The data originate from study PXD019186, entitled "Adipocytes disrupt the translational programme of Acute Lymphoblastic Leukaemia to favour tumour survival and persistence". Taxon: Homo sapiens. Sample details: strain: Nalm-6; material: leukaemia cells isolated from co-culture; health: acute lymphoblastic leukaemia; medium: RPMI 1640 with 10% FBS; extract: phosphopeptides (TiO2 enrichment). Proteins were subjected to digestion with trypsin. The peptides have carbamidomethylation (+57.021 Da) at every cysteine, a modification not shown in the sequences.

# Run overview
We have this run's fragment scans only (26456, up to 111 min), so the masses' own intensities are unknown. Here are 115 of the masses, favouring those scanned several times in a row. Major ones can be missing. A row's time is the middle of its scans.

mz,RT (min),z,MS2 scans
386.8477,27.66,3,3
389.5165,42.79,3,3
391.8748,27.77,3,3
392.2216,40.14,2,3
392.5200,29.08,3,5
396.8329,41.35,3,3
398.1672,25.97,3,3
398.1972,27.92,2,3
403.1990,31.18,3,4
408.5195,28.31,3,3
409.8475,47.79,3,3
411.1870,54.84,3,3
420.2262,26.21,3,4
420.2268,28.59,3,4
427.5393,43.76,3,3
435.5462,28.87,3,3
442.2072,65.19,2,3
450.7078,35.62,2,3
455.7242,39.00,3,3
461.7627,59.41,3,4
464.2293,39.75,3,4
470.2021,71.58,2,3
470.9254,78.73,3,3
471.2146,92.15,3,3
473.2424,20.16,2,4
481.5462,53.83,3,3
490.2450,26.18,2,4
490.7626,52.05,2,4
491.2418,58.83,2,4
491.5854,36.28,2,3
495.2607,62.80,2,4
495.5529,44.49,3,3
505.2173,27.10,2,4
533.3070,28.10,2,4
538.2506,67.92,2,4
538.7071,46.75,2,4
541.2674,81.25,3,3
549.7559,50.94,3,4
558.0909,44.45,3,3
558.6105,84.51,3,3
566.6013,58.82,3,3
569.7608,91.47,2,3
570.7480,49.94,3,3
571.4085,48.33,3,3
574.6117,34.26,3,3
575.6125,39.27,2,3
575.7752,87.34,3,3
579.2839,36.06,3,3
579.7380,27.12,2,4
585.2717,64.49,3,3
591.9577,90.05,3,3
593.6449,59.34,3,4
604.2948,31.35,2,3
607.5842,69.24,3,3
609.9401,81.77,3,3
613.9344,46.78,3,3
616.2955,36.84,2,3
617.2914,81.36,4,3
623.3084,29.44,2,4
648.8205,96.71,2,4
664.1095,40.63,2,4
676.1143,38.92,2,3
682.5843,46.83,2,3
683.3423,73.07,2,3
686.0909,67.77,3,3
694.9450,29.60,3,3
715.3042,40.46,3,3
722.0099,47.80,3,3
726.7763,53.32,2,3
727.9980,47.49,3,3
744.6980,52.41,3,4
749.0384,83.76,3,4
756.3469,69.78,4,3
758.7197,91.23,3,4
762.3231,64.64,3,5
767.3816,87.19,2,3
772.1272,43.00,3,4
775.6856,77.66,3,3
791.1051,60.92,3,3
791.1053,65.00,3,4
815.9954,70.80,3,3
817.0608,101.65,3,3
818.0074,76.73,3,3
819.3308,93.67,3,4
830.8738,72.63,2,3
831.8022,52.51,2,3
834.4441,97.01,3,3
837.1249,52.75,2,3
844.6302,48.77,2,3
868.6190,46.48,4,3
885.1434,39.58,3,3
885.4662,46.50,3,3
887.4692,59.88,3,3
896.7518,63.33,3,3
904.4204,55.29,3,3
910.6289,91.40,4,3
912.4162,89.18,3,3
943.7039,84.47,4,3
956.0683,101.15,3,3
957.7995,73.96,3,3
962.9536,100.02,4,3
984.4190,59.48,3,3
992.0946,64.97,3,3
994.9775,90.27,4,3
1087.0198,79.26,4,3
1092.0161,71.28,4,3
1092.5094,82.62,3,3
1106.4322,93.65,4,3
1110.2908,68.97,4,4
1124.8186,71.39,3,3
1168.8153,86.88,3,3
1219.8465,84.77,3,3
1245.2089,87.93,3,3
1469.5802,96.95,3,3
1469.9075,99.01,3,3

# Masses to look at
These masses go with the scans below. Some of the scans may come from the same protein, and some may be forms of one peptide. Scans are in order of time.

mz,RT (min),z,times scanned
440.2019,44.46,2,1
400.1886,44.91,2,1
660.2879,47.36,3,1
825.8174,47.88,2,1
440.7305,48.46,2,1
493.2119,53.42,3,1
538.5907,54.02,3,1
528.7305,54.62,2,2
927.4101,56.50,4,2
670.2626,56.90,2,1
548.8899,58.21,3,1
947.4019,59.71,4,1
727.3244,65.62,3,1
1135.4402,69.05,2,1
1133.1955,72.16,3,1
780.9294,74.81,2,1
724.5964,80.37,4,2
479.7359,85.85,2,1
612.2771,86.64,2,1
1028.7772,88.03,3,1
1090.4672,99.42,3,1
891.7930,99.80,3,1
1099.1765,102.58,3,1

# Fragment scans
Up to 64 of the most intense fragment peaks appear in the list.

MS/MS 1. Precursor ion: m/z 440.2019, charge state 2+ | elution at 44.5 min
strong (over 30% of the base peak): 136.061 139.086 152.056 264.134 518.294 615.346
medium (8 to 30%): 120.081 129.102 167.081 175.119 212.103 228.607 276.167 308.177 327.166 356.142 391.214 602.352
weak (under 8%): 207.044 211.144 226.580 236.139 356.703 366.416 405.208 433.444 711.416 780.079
Matches:
- S(+79.97)PPLETR - 99%
Peak identities:
615.346,y5
518.294,y4
264.134,b3-98
276.167,y2
391.214,prec-98^2
167.081,b2-98
308.177,y5^2
175.119,y1
405.208,y3
356.703,y6^2
211.144,internal-PL

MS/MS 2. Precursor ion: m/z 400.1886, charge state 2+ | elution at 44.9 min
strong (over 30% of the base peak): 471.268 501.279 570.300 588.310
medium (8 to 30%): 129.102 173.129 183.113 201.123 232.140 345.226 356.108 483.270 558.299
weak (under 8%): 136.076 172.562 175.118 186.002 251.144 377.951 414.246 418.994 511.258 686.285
Matches:
- LSSS(+79.97)LGR - 60%
- LSS(+79.97)SLGR - 15%
- ISS(+79.97)SLGR - 15%
Peak identities (top candidate):
588.310,y6-98
501.279,y5-98
173.129,a2
232.140,y2
201.123,b2
345.226,y3
183.113,b2-18
251.144,y5-98^2
686.285,y6
414.246,y4-98
175.118,y1

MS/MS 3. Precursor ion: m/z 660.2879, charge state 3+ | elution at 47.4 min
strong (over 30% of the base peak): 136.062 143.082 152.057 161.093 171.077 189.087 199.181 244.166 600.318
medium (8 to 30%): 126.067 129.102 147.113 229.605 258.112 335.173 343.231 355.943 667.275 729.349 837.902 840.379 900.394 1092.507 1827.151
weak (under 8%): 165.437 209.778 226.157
Matches:
- STSGPRPGCQPSS(+79.97)PCVPK - 70%
- STSGPRPGCQPS(+79.97)SPCVPK - 15%
Peak identities (top candidate):
244.166,y2
161.093,a2
189.087,b2
600.318,y5
171.077,b2-18
129.102,y1-18
147.113,y1
900.394,b9
258.112,b3-18
335.173,y6-98^2
343.231,y3
226.157,y2-18

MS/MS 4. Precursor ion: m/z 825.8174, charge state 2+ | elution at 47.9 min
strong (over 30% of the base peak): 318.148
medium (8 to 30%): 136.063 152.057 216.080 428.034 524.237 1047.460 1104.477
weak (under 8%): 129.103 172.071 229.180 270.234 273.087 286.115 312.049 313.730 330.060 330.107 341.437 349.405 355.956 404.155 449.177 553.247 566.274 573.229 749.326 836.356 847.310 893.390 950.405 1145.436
Matches:
- GGGNYGPGGSGGS(+79.97)GGYGGR - 95%
Peak identities:
1047.460,y13-98
1104.477,y14-98
524.237,y13-98^2
893.390,y11-98
1145.436,y13
836.356,y10-98
950.405,y12-98
566.274,y6
847.310,y9
286.115,b4
573.229,y13^2
749.326,y9-98
449.177,b5
172.071,b3

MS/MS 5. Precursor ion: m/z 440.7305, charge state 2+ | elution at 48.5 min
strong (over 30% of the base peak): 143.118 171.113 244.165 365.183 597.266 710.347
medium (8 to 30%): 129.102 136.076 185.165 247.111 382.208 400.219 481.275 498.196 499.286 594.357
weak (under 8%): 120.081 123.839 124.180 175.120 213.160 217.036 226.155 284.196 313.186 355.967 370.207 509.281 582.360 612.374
Matches:
- AVIVSS(+79.97)PK - 80%
- AVIVS(+79.97)SPK - 15%
Peak identities (top candidate):
143.118,a2
171.113,b2
244.165,y2
710.347,y6
597.266,y5
185.165,internal-VI-28
400.219,y4-98
498.196,y4
129.102,y1-18
499.286,y5-98
612.374,y6-98
226.155,y2-18
213.160,internal-VI
284.196,b3
313.186,y3-98

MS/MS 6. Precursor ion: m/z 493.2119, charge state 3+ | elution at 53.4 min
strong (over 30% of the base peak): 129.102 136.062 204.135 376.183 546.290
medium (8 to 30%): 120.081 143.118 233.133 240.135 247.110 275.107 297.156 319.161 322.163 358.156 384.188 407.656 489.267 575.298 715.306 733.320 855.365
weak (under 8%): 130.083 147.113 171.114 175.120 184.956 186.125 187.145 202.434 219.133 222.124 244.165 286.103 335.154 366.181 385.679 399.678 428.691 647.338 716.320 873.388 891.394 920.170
Matches:
- EKGSFS(+79.97)DTGLGDGK - 60%
- EKGS(+79.97)FSDTGLGDGK - 35%
Peak identities (top candidate):
376.183,y4
204.135,y2
129.102,y1-18
546.290,y6
120.081,F immonium
143.118,internal-GL-28
489.267,y5
240.135,b2-18
733.320,b7-98
297.156,b3-18
384.188,b4-18
319.161,y3
186.125,y2-18
891.394,b9-98
147.113,y1
647.338,y7
171.114,internal-GL

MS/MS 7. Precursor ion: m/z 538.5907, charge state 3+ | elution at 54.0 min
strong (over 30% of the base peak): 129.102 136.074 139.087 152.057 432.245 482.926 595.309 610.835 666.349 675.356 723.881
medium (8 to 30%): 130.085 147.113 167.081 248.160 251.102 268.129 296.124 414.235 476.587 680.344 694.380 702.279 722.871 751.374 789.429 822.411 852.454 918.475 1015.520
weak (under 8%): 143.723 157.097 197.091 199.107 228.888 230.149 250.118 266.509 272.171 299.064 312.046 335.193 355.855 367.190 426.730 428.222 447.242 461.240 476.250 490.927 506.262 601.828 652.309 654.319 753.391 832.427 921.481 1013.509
Matches:
- S(+79.97)PESRPSVVYPSTK - 99%
Peak identities:
432.245,y4
136.074,Y immonium
610.835,y11^2
675.356,y12^2
723.881,y13^2
595.309,y5
666.349,y12-18^2
482.926,y13^3
129.102,y1-18
147.113,y1
248.160,y2
167.081,b2-98
296.124,b3-98
414.235,y4-18
130.085,y1-17
822.411,b8-98
694.380,y6
230.149,y2-18
921.481,b9-98
601.828,y11-18^2
335.193,y3
461.240,b9-98^2
428.222,internal-SRPS
654.319,internal-PESRPS

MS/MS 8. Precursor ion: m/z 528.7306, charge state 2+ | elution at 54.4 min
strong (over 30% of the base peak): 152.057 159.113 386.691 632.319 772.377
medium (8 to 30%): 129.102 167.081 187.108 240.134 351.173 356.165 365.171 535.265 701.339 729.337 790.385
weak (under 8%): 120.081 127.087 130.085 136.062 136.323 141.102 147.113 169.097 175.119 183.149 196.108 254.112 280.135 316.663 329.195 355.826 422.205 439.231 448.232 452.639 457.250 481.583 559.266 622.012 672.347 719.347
Matches:
- SVAS(+79.97)PSCLR - 98%
Peak identities:
772.377,y7-98
159.113,a2
632.319,y5
386.691,y7-98^2
187.108,b2
535.265,y4
351.173,y6-98^2
701.339,y6-98
240.134,b3-18
316.663,y5^2
175.119,y1
169.097,b2-18
448.232,y3

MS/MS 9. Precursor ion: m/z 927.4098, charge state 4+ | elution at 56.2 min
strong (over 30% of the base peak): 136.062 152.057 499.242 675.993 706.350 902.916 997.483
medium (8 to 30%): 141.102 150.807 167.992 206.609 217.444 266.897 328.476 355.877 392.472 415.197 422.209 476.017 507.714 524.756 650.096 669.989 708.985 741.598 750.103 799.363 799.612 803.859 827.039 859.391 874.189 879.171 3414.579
Matches: no reliable match

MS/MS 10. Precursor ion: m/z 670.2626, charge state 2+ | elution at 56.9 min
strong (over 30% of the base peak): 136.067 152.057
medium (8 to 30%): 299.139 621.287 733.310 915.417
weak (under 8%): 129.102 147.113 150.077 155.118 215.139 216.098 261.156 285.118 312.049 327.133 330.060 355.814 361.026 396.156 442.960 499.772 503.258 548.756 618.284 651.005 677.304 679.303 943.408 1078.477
Matches:
- YYS(+79.97)IDDNQNK - 99%
Peak identities:
299.139,a2
915.417,y8-98
733.310,y6
129.102,y1-18
396.156,b3-98
618.284,y5
261.156,y2
503.258,y4
327.133,b2
1078.477,y9-98
147.113,y1

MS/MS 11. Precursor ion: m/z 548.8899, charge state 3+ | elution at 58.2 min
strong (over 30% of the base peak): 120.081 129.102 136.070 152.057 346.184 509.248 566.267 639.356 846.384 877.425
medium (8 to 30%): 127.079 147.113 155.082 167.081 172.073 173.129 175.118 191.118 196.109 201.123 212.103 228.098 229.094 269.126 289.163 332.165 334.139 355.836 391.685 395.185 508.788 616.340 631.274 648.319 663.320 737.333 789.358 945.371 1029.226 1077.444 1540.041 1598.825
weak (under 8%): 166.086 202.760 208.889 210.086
Matches:
- GGGPGGGNFGGS(+79.97)PGYGGGR - 99%
Peak identities:
120.081,F immonium
566.267,y6
846.384,y10-98
346.184,y4
509.248,y5
229.094,internal-GGN
155.082,internal-GP
175.118,y1
789.358,y9-98
332.165,y7^2
395.185,y9-98^2
269.126,b4
663.320,y7
289.163,y3
172.073,b3
212.103,internal-GGP

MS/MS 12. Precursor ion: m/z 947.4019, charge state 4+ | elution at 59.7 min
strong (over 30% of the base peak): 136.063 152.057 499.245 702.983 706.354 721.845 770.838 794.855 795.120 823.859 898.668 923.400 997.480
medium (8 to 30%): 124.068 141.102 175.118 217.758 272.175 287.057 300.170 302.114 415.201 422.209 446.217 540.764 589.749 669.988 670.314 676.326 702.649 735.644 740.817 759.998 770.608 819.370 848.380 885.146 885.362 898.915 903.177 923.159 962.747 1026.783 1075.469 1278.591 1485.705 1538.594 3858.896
Matches:
- IWDPTPSHT(+79.97)PAGAATPGRGDT(+79.97)PGHAT(+79.97)PGHGGATSSAR - 25%
- IWDPT(+79.97)PSHTPAGAATPGRGDT(+79.97)PGHAT(+79.97)PGHGGATSSAR - 20%
- IWDPTPSHTPAGAAT(+79.97)PGRGDT(+79.97)PGHAT(+79.97)PGHGGATSSAR - 10%
- IWDPTPS(+79.97)HTPAGAATPGRGDT(+79.97)PGHAT(+79.97)PGHGGATSSAR - 10%
- something else - 35%
Peak identities (top candidate):
499.245,y11^2
997.480,y11
721.845,y16-98^2
770.838,y16^2
706.354,y8
1485.705,b15-98
422.209,y9^2
415.201,b3
272.175,a2
300.170,b2
175.118,y1
589.749,y12^2
540.764,y12-98^2

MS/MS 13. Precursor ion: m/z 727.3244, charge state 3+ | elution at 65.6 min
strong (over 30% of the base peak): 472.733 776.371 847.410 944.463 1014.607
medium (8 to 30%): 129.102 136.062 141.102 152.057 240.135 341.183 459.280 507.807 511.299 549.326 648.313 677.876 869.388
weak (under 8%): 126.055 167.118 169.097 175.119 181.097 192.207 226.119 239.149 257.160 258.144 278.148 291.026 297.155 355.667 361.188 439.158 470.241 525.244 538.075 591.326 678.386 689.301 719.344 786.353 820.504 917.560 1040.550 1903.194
Matches:
- KQPS(+79.97)PAPT(+79.97)PTAPAGAACLER - 90%
- KQPS(+79.97)PAPTPT(+79.97)APAGAACLER - 5%
Peak identities (top candidate):
944.463,y9
776.371,y7
472.733,y9^2
847.410,y8
341.183,internal-TAPA
869.388,b8-98
648.313,y5
240.135,b2-17
175.119,y1
297.155,internal-APAG
591.326,b6-98
226.119,internal-QP
239.149,b2-18
169.097,b3-17^2
689.301,b6
786.353,b7
719.344,y6
257.160,b2

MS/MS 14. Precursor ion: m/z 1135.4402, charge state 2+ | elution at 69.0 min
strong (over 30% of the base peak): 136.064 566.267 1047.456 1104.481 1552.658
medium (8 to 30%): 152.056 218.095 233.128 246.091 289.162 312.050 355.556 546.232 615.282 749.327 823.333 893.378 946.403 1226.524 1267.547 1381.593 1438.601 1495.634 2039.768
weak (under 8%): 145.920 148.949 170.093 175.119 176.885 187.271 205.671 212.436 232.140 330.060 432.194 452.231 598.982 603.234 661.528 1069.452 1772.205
Matches:
- NMGGPYGGGNYGPGGSGGS(+79.97)GGYGGR - 90%
- NMGGPYGGGNYGPGGS(+79.97)GGSGGYGGR - 5%
Peak identities (top candidate):
1104.481,y14-98
1047.456,y13-98
1552.658,y19-98
566.267,y6
1495.634,y18-98
1267.547,y15-98
289.162,y3
893.378,y11-98
1438.601,y17-98
749.327,y9-98
246.091,b2
1381.593,y16-98
546.232,internal-PYGGGN
218.095,a2
175.119,y1
232.140,y2

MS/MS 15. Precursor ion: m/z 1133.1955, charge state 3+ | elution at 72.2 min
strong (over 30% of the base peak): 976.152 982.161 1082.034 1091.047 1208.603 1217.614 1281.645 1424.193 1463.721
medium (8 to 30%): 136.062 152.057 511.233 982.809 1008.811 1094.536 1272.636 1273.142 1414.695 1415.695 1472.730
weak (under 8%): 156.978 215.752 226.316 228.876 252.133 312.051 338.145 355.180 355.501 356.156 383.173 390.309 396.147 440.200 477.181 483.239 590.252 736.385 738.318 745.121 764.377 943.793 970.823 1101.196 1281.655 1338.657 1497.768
Matches:
- QSGT(+79.97)PPGMGAPGVPGAAGVGGAGGREPSTASGGGQLNR - 35%
- QS(+79.97)GTPPGMGAPGVPGAAGVGGAGGREPSTASGGGQLNR - 20%
- something else - 45%
Peak identities (top candidate):
1217.614,y28^2
1091.047,y25^2
1208.603,y28-18^2
1082.034,y25-18^2
1463.721,y34-18^2
1281.645,y30^2
1424.193,y33^2
1273.142,y30-17^2
511.233,internal-PPGMGA
1472.730,y34^2
1272.636,y30-18^2
1338.657,y31-17^2
440.200,internal-PPGMG
738.318,b8-98
383.173,internal-PPGM
356.156,b4-98
252.133,internal-PPG

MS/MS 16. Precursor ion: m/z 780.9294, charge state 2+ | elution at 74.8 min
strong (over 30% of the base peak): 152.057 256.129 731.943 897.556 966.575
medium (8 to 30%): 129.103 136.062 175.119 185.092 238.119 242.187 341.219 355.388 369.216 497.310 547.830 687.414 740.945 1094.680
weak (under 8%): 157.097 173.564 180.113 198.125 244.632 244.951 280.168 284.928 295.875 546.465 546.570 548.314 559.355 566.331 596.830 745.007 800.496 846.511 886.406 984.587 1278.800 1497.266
Matches:
- SPALKS(+79.97)PLQSVVVR - 99%
Peak identities:
966.575,y9-98
897.556,y8
256.129,b3
731.943,prec-98^2
369.216,b4
1094.680,y10-98
341.219,a4
185.092,b2
242.187,internal-LK
175.119,y1
497.310,b5
238.119,b3-18
547.830,y10-98^2
687.414,y6
559.355,y5
157.097,a2
566.331,b6-98
596.830,y10^2
1278.800,y12-98
800.496,y7

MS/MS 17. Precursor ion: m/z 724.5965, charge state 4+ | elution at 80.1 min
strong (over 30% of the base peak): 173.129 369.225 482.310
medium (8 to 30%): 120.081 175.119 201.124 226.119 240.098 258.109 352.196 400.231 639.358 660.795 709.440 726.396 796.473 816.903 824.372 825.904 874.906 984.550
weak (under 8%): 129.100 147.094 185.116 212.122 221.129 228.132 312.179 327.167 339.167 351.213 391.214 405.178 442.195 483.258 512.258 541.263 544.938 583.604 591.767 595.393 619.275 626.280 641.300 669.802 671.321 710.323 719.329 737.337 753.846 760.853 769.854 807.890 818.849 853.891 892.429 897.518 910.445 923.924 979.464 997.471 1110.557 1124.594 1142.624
Matches:
- TVSS(+79.97)PPTS(+79.97)PRPGSAATVSASTSNIIPPR - 20%
- TVSS(+79.97)PPTSPRPGSAAT(+79.97)VSASTSNIIPPR - 10%
- TVSS(+79.97)PPTSPRPGS(+79.97)AATVSASTSNIIPPR - 10%
- TVS(+79.97)S(+79.97)PPTSPRPGSAATVSASTSNIIPPR - 10%
- something else - 50%
Peak identities (top candidate):
369.225,y3
173.129,a2
482.310,y4
175.119,y1
201.124,b2
709.440,y6
796.473,y7
984.550,y9
352.196,y3-17
818.849,b16-18^2
595.393,y5
1142.624,y11
897.518,y8
351.213,y3-18
185.116,y3^2
1124.594,y11-18

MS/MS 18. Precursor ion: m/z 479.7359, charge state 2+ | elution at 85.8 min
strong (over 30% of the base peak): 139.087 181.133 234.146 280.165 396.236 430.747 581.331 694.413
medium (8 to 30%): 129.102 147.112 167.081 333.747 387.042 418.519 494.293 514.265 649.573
Matches:
- S(+79.97)PISFLSK - 99%
Peak identities:
581.331,y5
280.165,b3-98
430.747,prec-98^2
396.236,y7^2
234.146,y2
694.413,y6
129.102,y1-18
514.265,b5-98
147.112,y1
494.293,y4
167.081,b2-98

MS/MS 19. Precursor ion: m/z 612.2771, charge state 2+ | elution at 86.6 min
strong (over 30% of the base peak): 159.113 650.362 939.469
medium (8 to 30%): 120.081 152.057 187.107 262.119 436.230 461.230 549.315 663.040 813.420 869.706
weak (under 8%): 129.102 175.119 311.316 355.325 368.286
Matches:
- SVGS(+79.97)YTINFR - 99%
Peak identities:
939.469,y8-98
159.113,a2
650.362,y5
187.107,b2
436.230,y3
813.420,y6
549.315,y4
120.081,F immonium
262.119,internal-NF
175.119,y1

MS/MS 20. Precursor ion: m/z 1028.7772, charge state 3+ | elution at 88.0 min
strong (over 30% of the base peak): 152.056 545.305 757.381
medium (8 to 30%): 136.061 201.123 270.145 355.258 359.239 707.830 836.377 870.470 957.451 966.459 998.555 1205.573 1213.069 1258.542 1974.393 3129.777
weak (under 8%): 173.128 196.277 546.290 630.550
Matches:
- LSSSSPGATVS(+79.97)PS(+79.97)SSDAEYDKLPDADLAR as its M+1 isotope - 15%
- LSSSSPGATVS(+79.97)PSSS(+79.97)DAEYDKLPDADLAR as its M+1 isotope - 15%
- LSSSSPGATVS(+79.97)PSS(+79.97)SDAEYDKLPDADLAR as its M+1 isotope - 10%
- LSSSS(+79.97)PGATVSPS(+79.97)SSDAEYDKLPDADLAR as its M+1 isotope - 10%
- something else - 50%
Peak identities (top candidate):
757.381,y7
545.305,y5
359.239,y3
966.459,y18-98^2
870.470,y8
270.145,b3-18
201.123,b2
998.555,y9
173.128,a2

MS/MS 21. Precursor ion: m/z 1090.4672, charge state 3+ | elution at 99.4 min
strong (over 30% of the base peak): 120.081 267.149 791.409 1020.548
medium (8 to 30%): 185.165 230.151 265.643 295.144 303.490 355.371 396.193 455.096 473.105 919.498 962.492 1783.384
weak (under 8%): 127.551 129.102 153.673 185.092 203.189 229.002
Matches: not identified

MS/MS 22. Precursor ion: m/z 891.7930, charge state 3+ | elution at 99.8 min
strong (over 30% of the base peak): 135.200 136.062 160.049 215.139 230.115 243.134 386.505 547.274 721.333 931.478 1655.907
Matches:
- ELLVS(+79.97)QHTVQLVGGLSPLSSPSDTK as its M+1 isotope - 35%
- ELLVSQHTVQLVGGLS(+79.97)PLSSPSDTK as its M+1 isotope - 15%
- ELLVSQHT(+79.97)VQLVGGLSPLSSPSDTK as its M+1 isotope - 5%
- something else - 45%
Peak identities (top candidate):
721.333,y7
547.274,y5
931.478,y9
243.134,b2
215.139,a2

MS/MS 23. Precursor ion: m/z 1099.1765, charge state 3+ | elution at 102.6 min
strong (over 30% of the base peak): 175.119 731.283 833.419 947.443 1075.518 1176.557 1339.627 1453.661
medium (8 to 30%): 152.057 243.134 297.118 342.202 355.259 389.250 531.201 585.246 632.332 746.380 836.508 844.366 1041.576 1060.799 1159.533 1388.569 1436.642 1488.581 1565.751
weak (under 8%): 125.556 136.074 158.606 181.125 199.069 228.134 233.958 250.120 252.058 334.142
Matches:
- DTEGGAAEINCNGVIEVINYTQNSNNETLR - 90%
Peak identities:
1176.557,y10
1453.661,y12
947.443,y8
1075.518,y9
1339.627,y11
731.283,b8
175.119,y1
833.419,y7
1436.642,y12-17
844.366,b9
1388.569,b14
1159.533,y10-17
243.134,internal-EI
746.380,y6
389.250,y3
632.332,y5
531.201,b6
342.202,internal-VIE
199.069,b2-18
136.074,Y immonium
228.134,internal-IN

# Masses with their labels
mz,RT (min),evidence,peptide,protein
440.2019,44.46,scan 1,S(+79.97)PPLETR,BACH2
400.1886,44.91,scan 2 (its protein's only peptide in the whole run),LSSS(+79.97)LGR (site uncertain),RTKN (or a close relative) (rests on one peptide)
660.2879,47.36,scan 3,STSGPRPGCQPSS(+79.97)PCVPK (site uncertain),TRAFD1
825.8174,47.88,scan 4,GGGNYGPGGSGGS(+79.97)GGYGGR,HNRNPA2B1
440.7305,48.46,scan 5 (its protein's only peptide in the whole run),AVIVSS(+79.97)PK (site uncertain),ZNF638 (rests on one peptide)
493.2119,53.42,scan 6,EKGSFS(+79.97)DTGLGDGK (site uncertain),THRAP3
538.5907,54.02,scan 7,S(+79.97)PESRPSVVYPSTK,HELZ
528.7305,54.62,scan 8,SVAS(+79.97)PSCLR,BACH2
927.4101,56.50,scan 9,not assigned,-
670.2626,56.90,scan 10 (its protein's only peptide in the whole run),YYS(+79.97)IDDNQNK,NCOA7 (rests on one peptide)
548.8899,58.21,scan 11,GGGPGGGNFGGS(+79.97)PGYGGGR,HNRNPA2B1
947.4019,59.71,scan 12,IWDPTPSHT(+79.97)PAGAATPGRGDT(+79.97)PGHAT(+79.97)PGHGGATSSAR (only a guess),"SF3B1, if the peptide is right"
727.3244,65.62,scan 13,KQPS(+79.97)PAPT(+79.97)PTAPAGAACLER (site uncertain),BACH2
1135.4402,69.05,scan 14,NMGGPYGGGNYGPGGSGGS(+79.97)GGYGGR (site uncertain),HNRNPA2B1
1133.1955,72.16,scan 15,QSGT(+79.97)PPGMGAPGVPGAAGVGGAGGREPSTASGGGQLNR (only a guess),"RELCH, if the peptide is right"
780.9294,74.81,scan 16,SPALKS(+79.97)PLQSVVVR,THRAP3
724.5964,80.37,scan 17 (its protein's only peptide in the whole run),TVSS(+79.97)PPTS(+79.97)PRPGSAATVSASTSNIIPPR (only a guess),"SRP72, if the peptide is right (rests on one peptide)"
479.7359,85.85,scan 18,S(+79.97)PISFLSK,MICAL3
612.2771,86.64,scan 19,SVGS(+79.97)YTINFR,ZC3HAV1
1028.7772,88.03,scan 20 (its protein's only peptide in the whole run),LSSSSPGATVS(+79.97)PS(+79.97)SSDAEYDKLPDADLAR as its M+1 isotope (only a guess),"NCOA7, if the peptide is right (rests on one peptide)"
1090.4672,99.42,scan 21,not assigned,-
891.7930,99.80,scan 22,ELLVS(+79.97)QHTVQLVGGLSPLSSPSDTK as its M+1 isotope (only a guess),"ACIN1, if the peptide is right"
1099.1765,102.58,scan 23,DTEGGAAEINCNGVIEVINYTQNSNNETLR,SRPK1

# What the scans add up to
- Scans 1, 8 and 13: 3 peptides of Transcription regulator protein BACH2 (BACH2, Q9BYV9). These scans cover residues 312-331, 334-342 and 510-516 of its 841 residues.
- Scans 4, 11 and 14: 3 peptides of Heterogeneous nuclear ribonucleoproteins A2/B1 (HNRNPA2B1, P22626). These scans cover residues 248-266 and 326-350 of its 353 residues.
- Scans 6 and 16: 2 peptides of Thyroid hormone receptor-associated protein 3 (THRAP3, Q9Y2W1). These scans cover residues 248-261 and 374-387 of its 955 residues.